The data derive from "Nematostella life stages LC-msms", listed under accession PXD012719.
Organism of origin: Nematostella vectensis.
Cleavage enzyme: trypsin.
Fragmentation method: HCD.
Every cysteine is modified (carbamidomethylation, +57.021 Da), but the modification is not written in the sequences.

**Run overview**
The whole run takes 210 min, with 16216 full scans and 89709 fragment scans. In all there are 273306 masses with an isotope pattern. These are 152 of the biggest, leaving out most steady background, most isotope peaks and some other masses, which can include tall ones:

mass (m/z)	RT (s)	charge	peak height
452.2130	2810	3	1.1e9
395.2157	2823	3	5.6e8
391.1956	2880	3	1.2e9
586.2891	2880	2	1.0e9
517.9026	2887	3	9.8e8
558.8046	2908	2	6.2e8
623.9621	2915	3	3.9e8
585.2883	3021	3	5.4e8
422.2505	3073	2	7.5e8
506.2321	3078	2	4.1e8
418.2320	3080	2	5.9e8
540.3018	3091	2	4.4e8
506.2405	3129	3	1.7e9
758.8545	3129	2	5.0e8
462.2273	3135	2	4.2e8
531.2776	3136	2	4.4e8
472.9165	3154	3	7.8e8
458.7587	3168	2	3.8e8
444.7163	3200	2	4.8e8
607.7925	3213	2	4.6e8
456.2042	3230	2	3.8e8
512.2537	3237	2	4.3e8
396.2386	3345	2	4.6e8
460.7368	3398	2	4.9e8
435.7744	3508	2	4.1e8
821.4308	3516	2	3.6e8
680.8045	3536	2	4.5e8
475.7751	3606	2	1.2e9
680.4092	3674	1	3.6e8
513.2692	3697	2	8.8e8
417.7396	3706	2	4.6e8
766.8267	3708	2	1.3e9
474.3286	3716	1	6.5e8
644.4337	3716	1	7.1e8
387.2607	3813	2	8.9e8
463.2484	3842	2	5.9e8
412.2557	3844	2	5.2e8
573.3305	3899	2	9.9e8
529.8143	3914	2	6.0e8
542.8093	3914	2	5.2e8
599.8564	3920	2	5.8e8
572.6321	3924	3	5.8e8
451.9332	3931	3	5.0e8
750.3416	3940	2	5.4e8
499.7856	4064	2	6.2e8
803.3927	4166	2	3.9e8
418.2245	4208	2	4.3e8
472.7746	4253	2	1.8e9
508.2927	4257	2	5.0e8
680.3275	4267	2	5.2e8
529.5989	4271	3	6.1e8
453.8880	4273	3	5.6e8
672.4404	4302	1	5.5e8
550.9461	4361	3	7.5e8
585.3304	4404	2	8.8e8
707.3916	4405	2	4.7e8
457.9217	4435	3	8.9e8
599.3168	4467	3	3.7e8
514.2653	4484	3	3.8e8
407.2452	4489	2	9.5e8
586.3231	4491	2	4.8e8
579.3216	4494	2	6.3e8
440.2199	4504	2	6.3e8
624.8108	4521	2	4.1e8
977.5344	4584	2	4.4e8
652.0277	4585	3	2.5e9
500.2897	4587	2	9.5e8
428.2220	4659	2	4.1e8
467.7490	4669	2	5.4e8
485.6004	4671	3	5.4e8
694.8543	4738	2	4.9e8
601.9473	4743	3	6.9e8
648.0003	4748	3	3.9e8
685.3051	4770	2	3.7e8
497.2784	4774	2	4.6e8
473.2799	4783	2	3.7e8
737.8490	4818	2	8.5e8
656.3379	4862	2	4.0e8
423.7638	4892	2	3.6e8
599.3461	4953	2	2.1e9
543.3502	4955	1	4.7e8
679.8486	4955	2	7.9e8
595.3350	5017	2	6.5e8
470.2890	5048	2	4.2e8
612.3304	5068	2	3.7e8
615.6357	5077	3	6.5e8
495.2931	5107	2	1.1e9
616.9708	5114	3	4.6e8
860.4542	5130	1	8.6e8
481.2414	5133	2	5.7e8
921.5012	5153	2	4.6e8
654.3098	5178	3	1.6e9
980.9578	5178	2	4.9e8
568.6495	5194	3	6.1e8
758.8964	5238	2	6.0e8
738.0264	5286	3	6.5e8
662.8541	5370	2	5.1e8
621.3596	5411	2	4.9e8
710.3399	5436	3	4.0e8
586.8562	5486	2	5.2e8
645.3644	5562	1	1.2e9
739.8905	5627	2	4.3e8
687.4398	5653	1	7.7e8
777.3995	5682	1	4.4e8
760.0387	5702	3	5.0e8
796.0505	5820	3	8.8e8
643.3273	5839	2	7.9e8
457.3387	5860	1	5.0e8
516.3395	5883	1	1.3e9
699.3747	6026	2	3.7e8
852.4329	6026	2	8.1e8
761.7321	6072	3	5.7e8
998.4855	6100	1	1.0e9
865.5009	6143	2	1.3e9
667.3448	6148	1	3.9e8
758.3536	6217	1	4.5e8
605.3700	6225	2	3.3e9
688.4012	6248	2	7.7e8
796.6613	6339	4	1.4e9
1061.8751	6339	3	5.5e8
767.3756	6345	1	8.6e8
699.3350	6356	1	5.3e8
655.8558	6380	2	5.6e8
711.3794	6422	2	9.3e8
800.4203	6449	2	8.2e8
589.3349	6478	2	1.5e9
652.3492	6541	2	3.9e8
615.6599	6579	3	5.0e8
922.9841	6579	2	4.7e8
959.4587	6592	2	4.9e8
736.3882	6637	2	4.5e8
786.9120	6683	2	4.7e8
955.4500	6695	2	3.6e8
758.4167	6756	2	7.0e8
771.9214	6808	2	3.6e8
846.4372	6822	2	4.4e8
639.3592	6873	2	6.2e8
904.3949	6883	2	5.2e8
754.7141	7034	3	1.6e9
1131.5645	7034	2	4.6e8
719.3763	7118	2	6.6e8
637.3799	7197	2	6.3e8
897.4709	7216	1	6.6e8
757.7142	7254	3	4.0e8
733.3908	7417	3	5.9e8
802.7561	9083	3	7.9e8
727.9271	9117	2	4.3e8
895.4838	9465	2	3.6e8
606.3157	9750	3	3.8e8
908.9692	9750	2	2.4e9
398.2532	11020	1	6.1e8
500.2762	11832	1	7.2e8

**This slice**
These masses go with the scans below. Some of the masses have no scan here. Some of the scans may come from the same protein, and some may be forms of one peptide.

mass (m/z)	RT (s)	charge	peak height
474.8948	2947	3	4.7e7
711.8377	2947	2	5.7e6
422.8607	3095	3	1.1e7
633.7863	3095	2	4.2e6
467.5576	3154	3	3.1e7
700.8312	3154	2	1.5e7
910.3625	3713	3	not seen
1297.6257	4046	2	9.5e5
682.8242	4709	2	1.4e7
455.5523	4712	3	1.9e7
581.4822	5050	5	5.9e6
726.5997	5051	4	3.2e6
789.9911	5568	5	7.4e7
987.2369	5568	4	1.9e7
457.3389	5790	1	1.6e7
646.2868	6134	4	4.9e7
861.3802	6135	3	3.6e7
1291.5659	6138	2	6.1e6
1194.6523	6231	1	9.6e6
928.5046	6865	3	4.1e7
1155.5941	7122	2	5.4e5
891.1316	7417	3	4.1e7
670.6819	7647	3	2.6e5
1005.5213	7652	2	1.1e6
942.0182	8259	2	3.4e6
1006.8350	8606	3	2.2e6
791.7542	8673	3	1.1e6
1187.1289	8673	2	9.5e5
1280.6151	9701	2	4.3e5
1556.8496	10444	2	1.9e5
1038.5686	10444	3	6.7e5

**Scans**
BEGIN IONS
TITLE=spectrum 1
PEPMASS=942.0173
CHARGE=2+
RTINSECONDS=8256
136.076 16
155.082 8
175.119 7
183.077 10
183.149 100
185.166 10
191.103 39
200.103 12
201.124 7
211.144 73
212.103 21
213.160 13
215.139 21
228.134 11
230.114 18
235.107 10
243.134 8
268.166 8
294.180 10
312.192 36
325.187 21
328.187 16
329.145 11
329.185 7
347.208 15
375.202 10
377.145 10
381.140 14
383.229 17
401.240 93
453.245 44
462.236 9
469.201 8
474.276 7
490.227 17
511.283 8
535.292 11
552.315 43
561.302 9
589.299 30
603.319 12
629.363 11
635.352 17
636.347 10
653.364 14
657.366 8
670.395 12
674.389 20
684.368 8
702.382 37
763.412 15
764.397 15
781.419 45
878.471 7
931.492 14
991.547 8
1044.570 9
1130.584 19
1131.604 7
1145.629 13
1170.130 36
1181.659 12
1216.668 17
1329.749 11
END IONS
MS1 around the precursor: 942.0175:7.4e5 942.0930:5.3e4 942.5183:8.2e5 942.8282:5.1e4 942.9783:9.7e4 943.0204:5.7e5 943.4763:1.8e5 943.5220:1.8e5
Proposed sequence: VLDFGGIPNLQVTQPITA
Certainty: 85%
Source protein: Small ribosomal subunit protein eS17 (NEMVEDRAFT_v1g192160, A7SPQ4)
Peak assignments:
a2: 185.166
y2: 191.103
b2: 213.160
internal GGI: 228.134
internal GIP: 268.166
internal PIT-H2O: 294.180
internal PIT: 312.192
internal IPN: 325.187
b3: 328.187
internal QVT: 329.185
internal FGGI: 375.202
internal DFGG: 377.145
y4-H2O: 383.229
y4: 401.240
internal PNLQ: 453.245
y5-H2O: 511.283
internal PNLQV: 552.315
a6: 561.302
b6: 589.299
internal PNLQVT: 653.364
a7: 674.389
b7-H2O: 684.368
b7: 702.382
b8-H2O: 781.419
y11: 1181.659

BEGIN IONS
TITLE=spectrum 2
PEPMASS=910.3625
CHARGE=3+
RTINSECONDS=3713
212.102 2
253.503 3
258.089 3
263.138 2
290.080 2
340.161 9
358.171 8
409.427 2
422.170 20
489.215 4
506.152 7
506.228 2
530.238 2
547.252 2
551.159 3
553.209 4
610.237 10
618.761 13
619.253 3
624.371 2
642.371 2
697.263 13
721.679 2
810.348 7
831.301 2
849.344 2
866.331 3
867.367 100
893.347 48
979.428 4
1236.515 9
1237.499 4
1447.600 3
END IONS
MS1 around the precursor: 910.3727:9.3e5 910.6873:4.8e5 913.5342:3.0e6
Proposed sequence: no confident match

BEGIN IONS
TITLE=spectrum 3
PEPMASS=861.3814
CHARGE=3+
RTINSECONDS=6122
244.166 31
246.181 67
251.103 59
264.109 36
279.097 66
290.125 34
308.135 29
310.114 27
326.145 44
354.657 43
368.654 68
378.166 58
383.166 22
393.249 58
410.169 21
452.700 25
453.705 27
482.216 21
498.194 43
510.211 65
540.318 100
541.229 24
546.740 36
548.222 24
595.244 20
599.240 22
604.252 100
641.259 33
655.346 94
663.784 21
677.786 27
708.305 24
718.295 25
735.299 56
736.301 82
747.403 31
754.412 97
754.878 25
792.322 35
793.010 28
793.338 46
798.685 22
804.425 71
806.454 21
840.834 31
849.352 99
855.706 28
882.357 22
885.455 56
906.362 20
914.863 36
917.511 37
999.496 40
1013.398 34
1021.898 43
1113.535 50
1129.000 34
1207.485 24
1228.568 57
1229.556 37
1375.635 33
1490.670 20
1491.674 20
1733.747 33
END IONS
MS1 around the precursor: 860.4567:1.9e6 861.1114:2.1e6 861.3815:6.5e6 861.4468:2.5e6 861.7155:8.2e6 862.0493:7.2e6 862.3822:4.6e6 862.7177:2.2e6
Proposed sequence: STHGDTHLGGEDFDNNMVDFFVK
Certainty: 99%
Source protein: Heat shock protein 70 (NEMVEDRAFT_v1g195315, A7T144)
Peak assignments:
y2: 246.181
b3-H2O: 308.135
internal HGD: 310.114
b3: 326.145
b7^2: 368.654
b4: 383.166
y3: 393.249
internal DFF: 410.169
b9^2: 453.705
b10^2: 482.216
b5: 498.194
y4: 540.318
b11^2: 546.740
b12-H2O^2: 595.244
b6: 599.240
b12^2: 604.252
y5: 655.346
b13^2: 677.786
a7: 708.305
b7-H2O: 718.295
b14^2: 735.299
b7: 736.301
y6: 754.412
b15^2: 792.322
y21^3: 798.685
b16-NH3^2: 840.834
p-NH3^3: 855.706
y7: 885.455
b17^2: 914.863
y8: 999.496
b19-NH3^2: 1013.398
y9: 1113.535
y20^2: 1129.000
y10: 1228.568
y11: 1375.635
y12: 1490.670
y12 13C: 1491.674
y15: 1733.747
Probable co-eluting peptide: DYVYVSQDPKDQLLLGPAYATPK (3+, m/z 861.11): y2 244.166, b2 279.097, b3 378.166, b4 541.229, y7 747.403, y8 804.425, y9 917.511

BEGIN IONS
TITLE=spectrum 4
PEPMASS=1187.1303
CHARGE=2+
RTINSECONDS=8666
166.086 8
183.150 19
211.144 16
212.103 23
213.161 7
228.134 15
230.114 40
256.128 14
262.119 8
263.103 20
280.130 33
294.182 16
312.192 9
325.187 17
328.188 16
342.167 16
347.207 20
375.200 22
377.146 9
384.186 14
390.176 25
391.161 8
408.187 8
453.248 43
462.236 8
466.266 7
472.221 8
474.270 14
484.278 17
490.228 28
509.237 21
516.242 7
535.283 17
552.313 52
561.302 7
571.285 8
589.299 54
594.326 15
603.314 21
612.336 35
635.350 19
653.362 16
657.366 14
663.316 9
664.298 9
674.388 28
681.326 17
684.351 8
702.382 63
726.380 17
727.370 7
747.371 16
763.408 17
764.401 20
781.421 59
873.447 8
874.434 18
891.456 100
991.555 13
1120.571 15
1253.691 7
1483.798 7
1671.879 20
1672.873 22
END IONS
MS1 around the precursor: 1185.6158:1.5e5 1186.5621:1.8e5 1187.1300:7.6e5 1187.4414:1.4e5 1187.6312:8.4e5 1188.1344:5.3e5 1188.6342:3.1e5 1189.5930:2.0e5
Against scan 1, the neutral mass is about 490.23 Da heavier. Recurring here: that scan's b2, b3, b6 and b7. Moved by the same mass: scan 1's y2 to 681.326 (y6 here), y4 to 891.456 (y8 here), y11 to 1671.879 (y15 here).
Proposed sequence: VLDFGGIPNLQVTQPITATQNF
Certainty: 99%
Source protein: Small ribosomal subunit protein eS17 (NEMVEDRAFT_v1g192160, A7SPQ4)
Peak assignments:
y1: 166.086
b2: 213.161
internal GGI: 228.134
y2-H2O: 262.119
y2-NH3: 263.103
y2: 280.130
internal PIT-H2O: 294.182
internal PIT: 312.192
internal IPN: 325.187
b3: 328.188
internal DFGG: 377.146
y3-H2O: 390.176
y3-NH3: 391.161
y3: 408.187
internal PNLQ: 453.248
internal PITAT: 484.278
y4: 509.237
internal PNLQV: 552.313
a6: 561.302
b6-H2O: 571.285
b6: 589.299
internal PITATQ: 612.336
internal PNLQVT: 653.362
y6-H2O: 663.316
y6-NH3: 664.298
a7: 674.388
y6: 681.326
b7: 702.382
b8-H2O: 781.421
y8-H2O: 873.447
y8-NH3: 874.434
y8: 891.456
y10: 1120.571
b12: 1253.691
y15: 1671.879
y15 13C: 1672.873

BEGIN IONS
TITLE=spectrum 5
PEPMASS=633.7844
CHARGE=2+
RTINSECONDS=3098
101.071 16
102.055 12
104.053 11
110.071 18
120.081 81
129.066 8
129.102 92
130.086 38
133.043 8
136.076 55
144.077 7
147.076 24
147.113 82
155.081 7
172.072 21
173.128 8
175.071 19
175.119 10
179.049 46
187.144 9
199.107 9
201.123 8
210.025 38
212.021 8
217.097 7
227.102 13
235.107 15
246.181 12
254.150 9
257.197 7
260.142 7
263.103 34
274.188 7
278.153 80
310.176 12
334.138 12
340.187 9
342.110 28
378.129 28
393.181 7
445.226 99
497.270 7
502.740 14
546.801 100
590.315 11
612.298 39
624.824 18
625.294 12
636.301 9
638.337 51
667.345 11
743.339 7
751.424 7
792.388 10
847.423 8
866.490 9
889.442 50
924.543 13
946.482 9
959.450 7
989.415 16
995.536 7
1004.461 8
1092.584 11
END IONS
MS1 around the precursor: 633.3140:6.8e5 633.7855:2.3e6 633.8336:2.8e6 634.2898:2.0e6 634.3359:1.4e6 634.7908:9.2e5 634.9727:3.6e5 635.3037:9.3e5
Proposed sequence: FDDPGVKDDMK
Certainty: 99%
Source protein: Heat shock protein 70 (NEMVEDRAFT_v1g195315, A7T144)
Peak assignments:
immonium M: 104.053
immonium F: 120.081
y1-H2O: 129.102
y1-NH3: 130.086
y1: 147.113
internal PG: 155.081
a2: 235.107
internal PGV: 254.150
y2-H2O: 260.142
b2: 263.103
y2: 278.153
b3: 378.129
y3: 393.181
y8^2: 445.226
internal PGVKD: 497.270
y9^2: 502.740
internal PGVKDD: 612.298
y5: 636.301
y7: 792.388
y8: 889.442
b9: 989.415

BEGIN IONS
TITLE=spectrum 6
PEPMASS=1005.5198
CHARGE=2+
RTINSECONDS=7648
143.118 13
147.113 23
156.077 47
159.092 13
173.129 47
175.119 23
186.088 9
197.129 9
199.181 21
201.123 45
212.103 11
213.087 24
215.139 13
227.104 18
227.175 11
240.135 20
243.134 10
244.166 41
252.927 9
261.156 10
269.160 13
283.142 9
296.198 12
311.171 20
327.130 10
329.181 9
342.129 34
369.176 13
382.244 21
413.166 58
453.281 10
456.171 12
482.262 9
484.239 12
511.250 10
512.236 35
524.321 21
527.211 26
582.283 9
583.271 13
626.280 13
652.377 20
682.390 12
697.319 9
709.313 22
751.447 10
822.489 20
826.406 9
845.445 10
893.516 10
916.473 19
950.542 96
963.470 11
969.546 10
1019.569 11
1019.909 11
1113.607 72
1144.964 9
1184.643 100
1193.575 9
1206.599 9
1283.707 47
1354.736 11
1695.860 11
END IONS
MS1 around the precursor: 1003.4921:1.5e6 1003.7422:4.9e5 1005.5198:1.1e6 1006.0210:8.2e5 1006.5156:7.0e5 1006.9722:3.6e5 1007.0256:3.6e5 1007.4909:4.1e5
Proposed sequence: SINPDEAVAYGAAVQAAILH
Certainty: 99%
Source protein: Heat shock protein 70 (NEMVEDRAFT_v1g195315, A7T144)
Peak assignments:
y1: 156.077
a2: 173.129
internal IL-CO: 199.181
b2: 201.123
internal NP: 212.103
internal PD: 213.087
internal IL: 227.175
y2: 269.160
internal NPD: 327.130
internal PDE: 342.129
y3: 382.244
internal PDEA: 413.166
y4: 453.281
internal NPDE: 456.171
internal PDEAV: 512.236
y5: 524.321
internal PDEAVA: 583.271
y6: 652.377
b7-H2O: 709.313
y7: 751.447
y8: 822.489
y9: 893.516
y10: 950.542
y11: 1113.607
y12: 1184.643
y13: 1283.707
y14: 1354.736
y17: 1695.860

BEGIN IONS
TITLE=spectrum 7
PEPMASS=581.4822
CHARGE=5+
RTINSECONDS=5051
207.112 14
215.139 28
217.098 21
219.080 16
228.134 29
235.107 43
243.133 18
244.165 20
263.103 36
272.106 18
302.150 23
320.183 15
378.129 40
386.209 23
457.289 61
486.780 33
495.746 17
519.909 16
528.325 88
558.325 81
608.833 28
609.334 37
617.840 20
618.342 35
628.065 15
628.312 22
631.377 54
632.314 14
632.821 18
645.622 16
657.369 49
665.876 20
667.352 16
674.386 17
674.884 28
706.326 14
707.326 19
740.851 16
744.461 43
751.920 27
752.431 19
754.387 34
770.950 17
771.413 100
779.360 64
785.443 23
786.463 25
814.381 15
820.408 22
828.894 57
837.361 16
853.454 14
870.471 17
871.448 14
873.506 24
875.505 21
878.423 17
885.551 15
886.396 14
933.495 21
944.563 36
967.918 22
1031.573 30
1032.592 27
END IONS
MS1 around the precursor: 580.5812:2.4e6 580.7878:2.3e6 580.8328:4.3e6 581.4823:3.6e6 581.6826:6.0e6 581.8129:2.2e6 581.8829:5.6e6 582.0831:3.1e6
Proposed sequence: FDDPGVKDDMKHWSFEVVNEAGRPK
Certainty: 90%
Source protein: Heat shock protein 70 (NEMVEDRAFT_v1g195315, A7T144)
Peak assignments:
a2: 235.107
y2: 244.165
b2: 263.103
y6-H2O^2: 320.183
b3: 378.129
y7^2: 386.209
y4: 457.289
y5: 528.325
b16^3: 645.622
y6: 657.369
y7-NH3: 754.387
y7: 771.413
y8-NH3: 853.454
y8: 870.471
b16^2: 967.918

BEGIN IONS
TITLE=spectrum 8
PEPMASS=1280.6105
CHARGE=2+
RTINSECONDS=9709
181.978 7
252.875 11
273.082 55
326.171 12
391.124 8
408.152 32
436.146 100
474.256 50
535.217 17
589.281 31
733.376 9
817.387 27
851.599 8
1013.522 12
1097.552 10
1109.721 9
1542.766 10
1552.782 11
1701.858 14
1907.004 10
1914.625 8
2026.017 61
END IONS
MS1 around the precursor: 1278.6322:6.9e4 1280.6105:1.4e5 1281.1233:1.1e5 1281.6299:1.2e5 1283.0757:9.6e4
Proposed sequence: [Carbamyl]-DNYVPEVSALEQELIEVDPETK
Certainty: 35%
Source protein: Small ribosomal subunit protein eS17 (NEMVEDRAFT_v1g192160, A7SPQ4), if the peptide is right
Peak assignments:
b2: 273.082
internal VPE: 326.171
a3: 408.152
b3: 436.146
y4: 474.256
b4: 535.217
y5: 589.281
y7: 817.387
y18^2: 1013.522
y13: 1542.766
y18: 2026.017

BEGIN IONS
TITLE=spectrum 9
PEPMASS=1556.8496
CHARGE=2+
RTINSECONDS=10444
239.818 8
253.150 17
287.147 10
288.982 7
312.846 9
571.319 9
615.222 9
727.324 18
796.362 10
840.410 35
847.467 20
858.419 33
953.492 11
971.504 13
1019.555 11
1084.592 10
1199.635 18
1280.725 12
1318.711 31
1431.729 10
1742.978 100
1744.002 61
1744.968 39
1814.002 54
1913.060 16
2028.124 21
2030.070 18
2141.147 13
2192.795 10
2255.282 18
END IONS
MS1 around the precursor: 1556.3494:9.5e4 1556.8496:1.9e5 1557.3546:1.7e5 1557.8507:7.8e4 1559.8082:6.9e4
Proposed sequence: SEATQDLLLLDVAPLTLGLETAGGVMTAAIK via the M+1 peak
Certainty: 90%
Source protein: Heat shock protein 70 (NEMVEDRAFT_v1g195315, A7T144)
Peak assignments:
b6-NH3: 615.222
b7-H2O: 727.324
b8-H2O: 840.410
y9: 847.467
b8: 858.419
b9-H2O: 953.492
b9: 971.504
y11: 1019.555
b10: 1084.592
b11: 1199.635
y14: 1318.711
y18: 1742.978
y19: 1814.002
y20: 1913.060
y21: 2028.124
y22: 2141.147

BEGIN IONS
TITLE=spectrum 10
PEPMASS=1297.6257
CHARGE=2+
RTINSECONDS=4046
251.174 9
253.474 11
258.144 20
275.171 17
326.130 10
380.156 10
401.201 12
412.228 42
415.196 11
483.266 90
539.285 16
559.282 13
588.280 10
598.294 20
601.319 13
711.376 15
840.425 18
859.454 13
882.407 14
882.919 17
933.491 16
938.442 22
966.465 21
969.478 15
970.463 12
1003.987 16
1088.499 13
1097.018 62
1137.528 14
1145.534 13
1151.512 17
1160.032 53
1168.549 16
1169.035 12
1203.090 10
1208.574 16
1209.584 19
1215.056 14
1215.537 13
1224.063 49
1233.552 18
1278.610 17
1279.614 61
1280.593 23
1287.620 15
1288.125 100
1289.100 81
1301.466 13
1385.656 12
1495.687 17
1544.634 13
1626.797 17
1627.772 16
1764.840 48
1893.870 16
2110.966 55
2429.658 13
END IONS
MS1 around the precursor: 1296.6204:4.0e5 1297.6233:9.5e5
Proposed sequence: ATLDWLEHN[Deamidated]QSAEKEEIDAHQK via the M+1 peak
Certainty: 55%
Alternatives: ATLDWLEHNQSAEKEEIDAHQK via the M+2 peak (confidence 20%); ATLDWLEHNQ[Deamidated]SAEKEEIDAHQK via the M+1 peak (confidence 10%)
A deamidated peptide is hard to tell from a heavier isotope of the unmodified one.
Source protein: Heat shock protein 70 (NEMVEDRAFT_v1g195315, A7T144)
Peak assignments (top candidate):
y2-NH3: 258.144
y2: 275.171
b4: 401.201
y3: 412.228
internal LDW: 415.196
y4: 483.266
y5: 598.294
y6: 711.376
y7: 840.425
y15^2: 882.919
y16-H2O^2: 938.442
b8: 966.465
y8: 969.478
y17^2: 1003.987
y18-NH3^2: 1088.499
y18^2: 1097.018
y19-H2O^2: 1145.534
b20-NH3^2: 1151.512
b20^2: 1160.032
y10-H2O: 1208.574
y10-NH3: 1209.584
b21-H2O^2: 1215.056
b21-NH3^2: 1215.537
b21^2: 1224.063
y11-H2O: 1279.614
y11-NH3: 1280.593
p-H2O^2: 1288.125
y13-NH3: 1495.687
y14: 1627.772
y15: 1764.840
y16: 1893.870
b18: 2110.966

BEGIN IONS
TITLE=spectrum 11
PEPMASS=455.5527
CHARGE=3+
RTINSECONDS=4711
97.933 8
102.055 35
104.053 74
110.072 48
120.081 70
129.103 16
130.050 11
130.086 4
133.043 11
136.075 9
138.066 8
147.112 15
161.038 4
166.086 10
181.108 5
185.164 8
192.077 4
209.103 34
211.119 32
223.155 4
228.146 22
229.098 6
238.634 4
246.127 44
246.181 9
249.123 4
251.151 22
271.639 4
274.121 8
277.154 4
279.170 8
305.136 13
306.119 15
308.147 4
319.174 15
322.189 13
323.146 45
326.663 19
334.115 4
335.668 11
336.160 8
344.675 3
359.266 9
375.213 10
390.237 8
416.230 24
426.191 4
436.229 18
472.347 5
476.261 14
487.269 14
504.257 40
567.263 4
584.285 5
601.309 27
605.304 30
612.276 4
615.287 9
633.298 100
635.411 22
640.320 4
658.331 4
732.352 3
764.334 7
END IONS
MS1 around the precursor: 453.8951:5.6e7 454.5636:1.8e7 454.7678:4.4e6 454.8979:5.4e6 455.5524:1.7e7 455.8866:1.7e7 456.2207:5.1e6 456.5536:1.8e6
Proposed sequence: ARFEEMNAHLF
Certainty: 99%
Source protein: Heat shock protein 70 (NEMVEDRAFT_v1g195315, A7T144)
Peak assignments:
immonium E: 102.055
immonium M: 104.053
immonium H: 110.072
immonium F: 120.081
y1: 166.086
internal AH-CO: 181.108
internal AH: 209.103
b2-NH3: 211.119
internal HL-CO: 223.155
b2: 228.146
internal HL: 251.151
y2: 279.170
b5-H2O^2: 308.147
internal AHL: 322.189
internal NAH: 323.146
b3: 375.213
y3: 416.230
internal NAHL: 436.229
a4: 476.261
y4: 487.269
b4: 504.257
y5-NH3: 584.285
y5: 601.309
a5: 605.304
b5-H2O: 615.287
b5: 633.298
y6: 732.352
b6: 764.334

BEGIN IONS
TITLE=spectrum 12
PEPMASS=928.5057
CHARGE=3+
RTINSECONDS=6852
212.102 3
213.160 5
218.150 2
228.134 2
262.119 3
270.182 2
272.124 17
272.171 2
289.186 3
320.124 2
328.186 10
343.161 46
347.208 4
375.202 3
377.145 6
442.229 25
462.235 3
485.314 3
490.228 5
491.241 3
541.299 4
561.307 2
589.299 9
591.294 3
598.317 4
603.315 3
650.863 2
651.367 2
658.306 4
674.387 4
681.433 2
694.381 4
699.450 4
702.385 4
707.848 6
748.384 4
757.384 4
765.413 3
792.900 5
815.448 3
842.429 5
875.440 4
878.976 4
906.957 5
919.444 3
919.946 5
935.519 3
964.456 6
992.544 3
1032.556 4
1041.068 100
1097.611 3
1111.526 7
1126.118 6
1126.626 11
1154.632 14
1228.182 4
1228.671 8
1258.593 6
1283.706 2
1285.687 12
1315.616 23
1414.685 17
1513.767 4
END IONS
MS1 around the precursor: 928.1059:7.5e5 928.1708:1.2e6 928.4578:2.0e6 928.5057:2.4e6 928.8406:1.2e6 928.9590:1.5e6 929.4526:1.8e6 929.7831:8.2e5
Proposed sequence: VLDFGGIPNLQVTQPITATQNFRPR via the M+1 peak
Certainty: 99%
Source protein: Small ribosomal subunit protein eS17 (NEMVEDRAFT_v1g192160, A7SPQ4)
Peak assignments:
b2: 213.160
internal GGI: 228.134
internal FGG: 262.119
y2: 272.171
internal DFG: 320.124
b3: 328.186
internal FGGI: 375.202
internal DFGG: 377.145
a6: 561.307
b6: 589.299
y11^2: 650.863
y11^2 13C: 651.367
a7: 674.387
b7: 702.385
y13^2: 765.413
y15^2: 878.976
y16^2: 935.519
y17^2: 992.544
y18-NH3^2: 1032.556
y18^2: 1041.068
y19^2: 1097.611
y20^2: 1126.118
a11: 1126.626
b11: 1154.632
y22^2: 1228.182
y11-NH3: 1283.706
y23^2: 1285.687

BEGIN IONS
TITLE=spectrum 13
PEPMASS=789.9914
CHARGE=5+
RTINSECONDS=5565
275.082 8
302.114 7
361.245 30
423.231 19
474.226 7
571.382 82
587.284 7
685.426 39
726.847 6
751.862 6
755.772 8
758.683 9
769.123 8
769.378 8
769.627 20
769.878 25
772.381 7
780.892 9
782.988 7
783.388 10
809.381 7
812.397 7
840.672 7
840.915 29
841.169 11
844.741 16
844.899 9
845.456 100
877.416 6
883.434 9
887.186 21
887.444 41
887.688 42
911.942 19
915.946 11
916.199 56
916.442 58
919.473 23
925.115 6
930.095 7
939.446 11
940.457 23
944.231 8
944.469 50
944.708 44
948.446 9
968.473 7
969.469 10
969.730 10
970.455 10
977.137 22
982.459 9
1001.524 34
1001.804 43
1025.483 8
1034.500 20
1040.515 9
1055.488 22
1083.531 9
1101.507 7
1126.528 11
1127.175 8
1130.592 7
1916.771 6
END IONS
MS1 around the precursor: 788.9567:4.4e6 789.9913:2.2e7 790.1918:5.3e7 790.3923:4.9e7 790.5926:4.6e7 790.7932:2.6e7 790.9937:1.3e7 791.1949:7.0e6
Proposed sequence: ATLDWLEHNQSAEKEEIDAHQKELEGVCNPIITK
Certainty: 90%
Source protein: Heat shock protein 70 (NEMVEDRAFT_v1g195315, A7T144)
Peak assignments:
y3: 361.245
y7^2: 423.231
y5: 571.382
b5: 587.284
y6: 685.426
b14^2: 812.397
y7: 845.456
b27^3: 1034.500
b18^2: 1055.488
y10: 1130.592

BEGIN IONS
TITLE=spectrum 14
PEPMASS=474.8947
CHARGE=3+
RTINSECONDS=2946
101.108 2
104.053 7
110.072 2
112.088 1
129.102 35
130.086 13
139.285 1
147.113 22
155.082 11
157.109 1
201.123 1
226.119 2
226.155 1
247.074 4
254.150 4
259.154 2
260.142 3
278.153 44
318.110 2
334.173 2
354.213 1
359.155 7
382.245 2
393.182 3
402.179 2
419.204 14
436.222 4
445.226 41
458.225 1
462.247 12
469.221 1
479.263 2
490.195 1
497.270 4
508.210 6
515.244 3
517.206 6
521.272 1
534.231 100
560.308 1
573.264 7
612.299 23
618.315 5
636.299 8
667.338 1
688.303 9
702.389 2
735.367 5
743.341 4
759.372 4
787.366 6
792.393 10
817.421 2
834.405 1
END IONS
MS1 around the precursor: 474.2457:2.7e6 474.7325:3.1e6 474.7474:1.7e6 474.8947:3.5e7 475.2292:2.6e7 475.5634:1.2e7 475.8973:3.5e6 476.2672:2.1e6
Relative to scan 5, the neutral mass is about 156.11 Da heavier. Shared peaks include that scan's y1, y2, y3, y5, y7 and y8^2. Moved by the same mass: scan 5's b2 to 419.204 (b3 here), b3 to 534.231 (b4 here).
Proposed sequence: RFDDPGVKDDMK
Certainty: 99%
Source protein: Heat shock protein 70 (NEMVEDRAFT_v1g195315, A7T144)
Peak assignments:
immonium K: 101.108
immonium M: 104.053
immonium R-NH3: 112.088
y1-H2O: 129.102
y1-NH3: 130.086
y1: 147.113
internal PG: 155.082
internal DM: 247.074
internal PGV: 254.150
y2-H2O: 260.142
y2: 278.153
internal KDD: 359.155
internal PGVK: 382.245
y3: 393.182
b3-NH3: 402.179
b3: 419.204
y8-H2O^2: 436.222
y8^2: 445.226
internal VKDD: 458.225
p-NH3^3: 469.221
y4-H2O: 490.195
internal PGVKD: 497.270
y4: 508.210
b4-NH3: 517.206
b4: 534.231
b10^2: 573.264
internal PGVKDD: 612.299
y5: 636.299
b6: 688.303
y6: 735.367
b7: 787.366
y7: 792.393

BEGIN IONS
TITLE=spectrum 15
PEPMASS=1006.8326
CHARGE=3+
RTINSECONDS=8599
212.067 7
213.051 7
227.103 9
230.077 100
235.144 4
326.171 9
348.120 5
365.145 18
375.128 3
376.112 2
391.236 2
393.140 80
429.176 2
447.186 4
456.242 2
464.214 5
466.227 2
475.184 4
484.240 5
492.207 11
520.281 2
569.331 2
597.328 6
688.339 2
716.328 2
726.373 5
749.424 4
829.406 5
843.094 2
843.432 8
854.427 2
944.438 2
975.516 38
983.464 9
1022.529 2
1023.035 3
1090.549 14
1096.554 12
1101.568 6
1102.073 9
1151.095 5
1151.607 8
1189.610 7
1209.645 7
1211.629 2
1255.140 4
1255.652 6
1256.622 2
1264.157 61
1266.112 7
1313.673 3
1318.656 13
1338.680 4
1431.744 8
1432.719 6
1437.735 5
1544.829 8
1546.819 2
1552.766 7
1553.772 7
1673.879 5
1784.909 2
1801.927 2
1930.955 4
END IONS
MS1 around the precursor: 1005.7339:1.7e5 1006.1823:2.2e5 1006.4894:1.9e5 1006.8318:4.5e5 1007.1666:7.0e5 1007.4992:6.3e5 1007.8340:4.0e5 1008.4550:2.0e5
Proposed sequence: DNYVPEVSALEQELIEVDPETKEMLK
Certainty: 99%
Source protein: Small ribosomal subunit protein eS17 (NEMVEDRAFT_v1g192160, A7SPQ4)
Peak assignments:
b2-H2O: 212.067
b2-NH3: 213.051
internal PE: 227.103
b2: 230.077
internal VPE: 326.171
a3: 365.145
b3-H2O: 375.128
b3-NH3: 376.112
y3: 391.236
b3: 393.140
internal PETK: 456.242
a4: 464.214
b4-NH3: 475.184
internal PEVSA: 484.240
b4: 492.207
y4: 520.281
internal PEVSAL: 597.328
internal PETKEM: 716.328
y6: 749.424
y8: 975.516
y17^2: 1022.529
y17^2 13C: 1023.035
y9: 1090.549
y19^2: 1101.568
y19^2 13C: 1102.073
y20^2: 1151.095
y20^2 13C: 1151.607
y10: 1189.610
y22-H2O^2: 1255.140
y22-NH3^2: 1255.652
y22^2: 1264.157
y23^2: 1313.673
y11: 1318.656
y12: 1431.744
y13: 1544.829
y14: 1673.879
y15-NH3: 1784.909
y15: 1801.927
y16: 1930.955

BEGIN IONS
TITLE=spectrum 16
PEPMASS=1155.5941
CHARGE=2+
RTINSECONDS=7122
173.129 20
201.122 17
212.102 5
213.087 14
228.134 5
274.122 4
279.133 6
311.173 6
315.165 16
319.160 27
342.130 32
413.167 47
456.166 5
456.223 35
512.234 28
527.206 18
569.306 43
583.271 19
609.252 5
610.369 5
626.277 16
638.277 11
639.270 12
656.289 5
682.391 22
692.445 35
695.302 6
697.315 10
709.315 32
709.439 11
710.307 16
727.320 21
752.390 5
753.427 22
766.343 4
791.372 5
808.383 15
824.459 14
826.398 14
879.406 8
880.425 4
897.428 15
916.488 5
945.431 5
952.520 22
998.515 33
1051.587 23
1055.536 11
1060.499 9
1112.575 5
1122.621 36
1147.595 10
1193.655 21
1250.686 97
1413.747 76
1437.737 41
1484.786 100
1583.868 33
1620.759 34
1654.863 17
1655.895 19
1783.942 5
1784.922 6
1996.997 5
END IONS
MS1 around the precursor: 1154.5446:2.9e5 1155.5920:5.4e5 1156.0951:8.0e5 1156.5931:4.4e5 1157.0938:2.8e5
Against scan 6, this peptide measures about 300.15 Da heavier. Shared peaks include scan 6's b2. Shifted by that mass: that scan's y1 to 456.223 (y4 here), y2 to 569.306 (y5 here), y3 to 682.391 (y6 here), y4 to 753.427 (y7 here), y5 to 824.459 (y8 here).
Proposed sequence: SINPDEAVAYGAAVQAAILHGDK
Certainty: 99%
Source protein: Heat shock protein 70 (NEMVEDRAFT_v1g195315, A7T144)
Peak assignments:
a2: 173.129
b2: 201.122
internal NP: 212.102
internal PD: 213.087
internal IN: 228.134
b3: 315.165
y3: 319.160
internal PDE: 342.130
internal PDEA: 413.167
y4: 456.223
internal PDEAV: 512.234
y5: 569.306
internal PDEAVA: 583.271
b6-H2O: 638.277
b6-NH3: 639.270
b6: 656.289
y6: 682.391
b7-H2O: 709.315
b7-NH3: 710.307
b7: 727.320
y7: 753.427
b8-H2O: 808.383
y8: 824.459
b8: 826.398
b9-H2O: 879.406
b9: 897.428
y9: 952.520
y20^2: 998.515
y10: 1051.587
y21^2: 1055.536
b10: 1060.499
y11: 1122.621
y12: 1193.655
y13: 1250.686
y14: 1413.747
y15: 1484.786
y16: 1583.868
y17: 1654.863
y18: 1783.942

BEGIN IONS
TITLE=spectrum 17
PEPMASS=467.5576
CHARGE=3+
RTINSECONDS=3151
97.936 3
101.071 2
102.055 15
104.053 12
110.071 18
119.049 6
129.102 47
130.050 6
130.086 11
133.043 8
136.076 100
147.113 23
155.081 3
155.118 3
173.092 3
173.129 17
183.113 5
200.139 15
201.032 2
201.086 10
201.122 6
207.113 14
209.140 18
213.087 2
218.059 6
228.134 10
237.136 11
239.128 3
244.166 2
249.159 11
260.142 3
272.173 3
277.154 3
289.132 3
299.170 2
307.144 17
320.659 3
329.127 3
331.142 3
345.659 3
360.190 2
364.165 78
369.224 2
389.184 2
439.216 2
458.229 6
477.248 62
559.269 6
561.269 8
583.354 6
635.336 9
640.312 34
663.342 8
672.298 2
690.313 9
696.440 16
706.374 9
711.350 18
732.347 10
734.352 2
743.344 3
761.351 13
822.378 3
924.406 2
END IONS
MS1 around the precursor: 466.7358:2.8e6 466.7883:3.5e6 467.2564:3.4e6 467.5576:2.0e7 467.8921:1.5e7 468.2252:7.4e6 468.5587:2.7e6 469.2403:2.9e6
Proposed sequence: MKETAEAYLGCK
Certainty: 99%
Source protein: Heat shock protein 70 (NEMVEDRAFT_v1g195315, A7T144)
Peak assignments:
immonium E: 102.055
immonium M: 104.053
y1-H2O: 129.102
y1-NH3: 130.086
immonium C(cam): 133.043
immonium Y: 136.076
y1: 147.113
internal TA-H2O: 155.081
internal TA: 173.092
internal AE: 201.086
internal GC: 218.059
y4^2: 239.128
internal YL-CO: 249.159
b2: 260.142
internal YL: 277.154
y2-H2O: 289.132
y2: 307.144
y5^2: 320.659
internal LGC: 331.142
b6^2: 345.659
y3: 364.165
b3: 389.184
y4: 477.248
b5: 561.269
y5: 640.312
b6-H2O: 672.298
b6: 690.313
y6: 711.350
b7-H2O: 743.344
b7: 761.351
y7-H2O: 822.378
b8: 924.406

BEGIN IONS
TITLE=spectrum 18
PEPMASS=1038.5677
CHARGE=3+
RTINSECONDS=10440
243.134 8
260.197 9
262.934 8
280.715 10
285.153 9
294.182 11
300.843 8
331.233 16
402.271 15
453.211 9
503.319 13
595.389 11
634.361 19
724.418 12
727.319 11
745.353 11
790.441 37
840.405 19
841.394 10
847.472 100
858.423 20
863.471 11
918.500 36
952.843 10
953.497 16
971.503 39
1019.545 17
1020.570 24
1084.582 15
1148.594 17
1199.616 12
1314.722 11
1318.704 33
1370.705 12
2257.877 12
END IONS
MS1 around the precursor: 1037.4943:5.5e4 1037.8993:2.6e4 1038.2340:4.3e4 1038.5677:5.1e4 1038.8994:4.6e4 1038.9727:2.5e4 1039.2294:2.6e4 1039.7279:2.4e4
Proposed sequence: SEATQDLLLLDVAPLTLGLETAGGVMTAAIK via the M+2 peak
Certainty: 99%
Source protein: Heat shock protein 70 (NEMVEDRAFT_v1g195315, A7T144)
Peak assignments:
internal LE: 243.134
y2: 260.197
internal AGGV: 285.153
y3: 331.233
y4: 402.271
y5: 503.319
y6: 634.361
b7-H2O: 727.319
y8: 790.441
b8-H2O: 840.405
b8-NH3: 841.394
y9: 847.472
b8: 858.423
y18-NH3^2: 863.471
y10: 918.500
b9-H2O: 953.497
b9: 971.503
y11: 1019.545
b10: 1084.582
y12: 1148.594
b11: 1199.616
y14: 1318.704

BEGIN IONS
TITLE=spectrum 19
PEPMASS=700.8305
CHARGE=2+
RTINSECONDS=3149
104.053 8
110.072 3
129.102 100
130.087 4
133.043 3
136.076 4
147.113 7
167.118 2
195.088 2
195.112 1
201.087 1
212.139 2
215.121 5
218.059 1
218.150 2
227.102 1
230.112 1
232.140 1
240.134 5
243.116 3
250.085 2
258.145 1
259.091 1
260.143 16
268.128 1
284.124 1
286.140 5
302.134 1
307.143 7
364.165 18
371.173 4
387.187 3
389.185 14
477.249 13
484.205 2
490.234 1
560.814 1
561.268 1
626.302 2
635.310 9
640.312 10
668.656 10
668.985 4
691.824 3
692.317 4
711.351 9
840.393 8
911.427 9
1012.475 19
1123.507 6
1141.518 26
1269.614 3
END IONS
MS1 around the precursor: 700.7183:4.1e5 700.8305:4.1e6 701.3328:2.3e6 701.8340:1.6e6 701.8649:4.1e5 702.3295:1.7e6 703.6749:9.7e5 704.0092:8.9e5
Same neutral mass as scan 17, in a different charge state and at about the same time. Shared peaks include that scan's b3, b5, y1, y2, y3, y4, y5 and y6.
Proposed sequence: MKETAEAYLGCK
Certainty: 99%
Source protein: Heat shock protein 70 (NEMVEDRAFT_v1g195315, A7T144)
Peak assignments:
immonium M: 104.053
y1-H2O: 129.102
y1-NH3: 130.087
immonium C(cam): 133.043
immonium Y: 136.076
y1: 147.113
internal AE: 201.087
internal GC: 218.059
internal KE-H2O: 240.134
b2-NH3: 243.116
internal KE: 258.145
b2: 260.143
internal ETA-H2O: 284.124
internal ETA: 302.134
y2: 307.143
y3: 364.165
b3-H2O: 371.173
b3: 389.185
y4: 477.249
b4: 490.234
b5: 561.268
y11-H2O^2: 626.302
y11^2: 635.310
y5: 640.312
p-H2O^2: 691.824
p-NH3^2: 692.317
y6: 711.351
y7: 840.393
y8: 911.427
y9: 1012.475
y10-H2O: 1123.507
y10: 1141.518
y11: 1269.614

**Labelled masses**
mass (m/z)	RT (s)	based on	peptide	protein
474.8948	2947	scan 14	RFDDPGVKDDMK	Heat shock protein 70 (A7T144)
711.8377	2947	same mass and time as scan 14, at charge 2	RFDDPGVKDDMK	Heat shock protein 70 (A7T144)
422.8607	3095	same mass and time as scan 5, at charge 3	FDDPGVKDDMK	Heat shock protein 70 (A7T144)
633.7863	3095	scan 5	FDDPGVKDDMK	Heat shock protein 70 (A7T144)
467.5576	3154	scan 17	MKETAEAYLGCK	Heat shock protein 70 (A7T144)
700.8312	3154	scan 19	MKETAEAYLGCK	Heat shock protein 70 (A7T144)
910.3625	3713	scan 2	unknown	-
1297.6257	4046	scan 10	ATLDWLEHN[Deamidated]QSAEKEEIDAHQK via the M+1 peak (uncertain)	Heat shock protein 70 (A7T144)
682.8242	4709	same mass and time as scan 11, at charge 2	ARFEEMNAHLF	Heat shock protein 70 (A7T144)
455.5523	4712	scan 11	ARFEEMNAHLF	Heat shock protein 70 (A7T144)
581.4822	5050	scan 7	FDDPGVKDDMKHWSFEVVNEAGRPK	Heat shock protein 70 (A7T144)
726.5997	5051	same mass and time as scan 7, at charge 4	FDDPGVKDDMKHWSFEVVNEAGRPK	Heat shock protein 70 (A7T144)
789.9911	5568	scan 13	ATLDWLEHNQSAEKEEIDAHQKELEGVCNPIITK	Heat shock protein 70 (A7T144)
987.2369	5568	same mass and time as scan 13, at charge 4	ATLDWLEHNQSAEKEEIDAHQKELEGVCNPIITK	Heat shock protein 70 (A7T144)
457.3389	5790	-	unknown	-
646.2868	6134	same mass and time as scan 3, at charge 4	STHGDTHLGGEDFDNNMVDFFVK	Heat shock protein 70 (A7T144)
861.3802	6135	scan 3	STHGDTHLGGEDFDNNMVDFFVK	Heat shock protein 70 (A7T144)
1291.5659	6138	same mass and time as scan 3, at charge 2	STHGDTHLGGEDFDNNMVDFFVK	Heat shock protein 70 (A7T144)
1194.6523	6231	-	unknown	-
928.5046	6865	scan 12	VLDFGGIPNLQVTQPITATQNFRPR via the M+1 peak	Small ribosomal subunit protein eS17 (A7SPQ4)
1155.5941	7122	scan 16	SINPDEAVAYGAAVQAAILHGDK	Heat shock protein 70 (A7T144)
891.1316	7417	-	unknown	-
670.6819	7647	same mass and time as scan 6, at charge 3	SINPDEAVAYGAAVQAAILH	Heat shock protein 70 (A7T144)
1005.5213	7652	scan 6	SINPDEAVAYGAAVQAAILH	Heat shock protein 70 (A7T144)
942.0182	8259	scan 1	VLDFGGIPNLQVTQPITA	Small ribosomal subunit protein eS17 (A7SPQ4)
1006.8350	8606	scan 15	DNYVPEVSALEQELIEVDPETKEMLK	Small ribosomal subunit protein eS17 (A7SPQ4)
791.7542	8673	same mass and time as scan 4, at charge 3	VLDFGGIPNLQVTQPITATQNF	Small ribosomal subunit protein eS17 (A7SPQ4)
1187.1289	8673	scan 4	VLDFGGIPNLQVTQPITATQNF	Small ribosomal subunit protein eS17 (A7SPQ4)
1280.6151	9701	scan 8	[Carbamyl]-DNYVPEVSALEQELIEVDPETK (only a guess)	Small ribosomal subunit protein eS17 (A7SPQ4), if the peptide is right
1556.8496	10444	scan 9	SEATQDLLLLDVAPLTLGLETAGGVMTAAIK via the M+1 peak	Heat shock protein 70 (A7T144)
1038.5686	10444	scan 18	SEATQDLLLLDVAPLTLGLETAGGVMTAAIK via the M+2 peak	Heat shock protein 70 (A7T144)

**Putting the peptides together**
- Scans 1, 4, 12 and 15: 4 peptides of Small ribosomal subunit protein eS17 (NEMVEDRAFT_v1g192160, A7SPQ4). These scans cover residues 82-132 of its 133 residues. Scan 8 may belong here too.
- Scans 3, 5, 6, 7, 9, 10, 11, 13, 14, 16, 17, 18 and 19: 11 peptides of Heat shock protein 70 (NEMVEDRAFT_v1g195315, A7T144). These scans cover residues 77-102, 127-138, 221-243, 300-310, 363-416 and 577-610 of its 653 residues.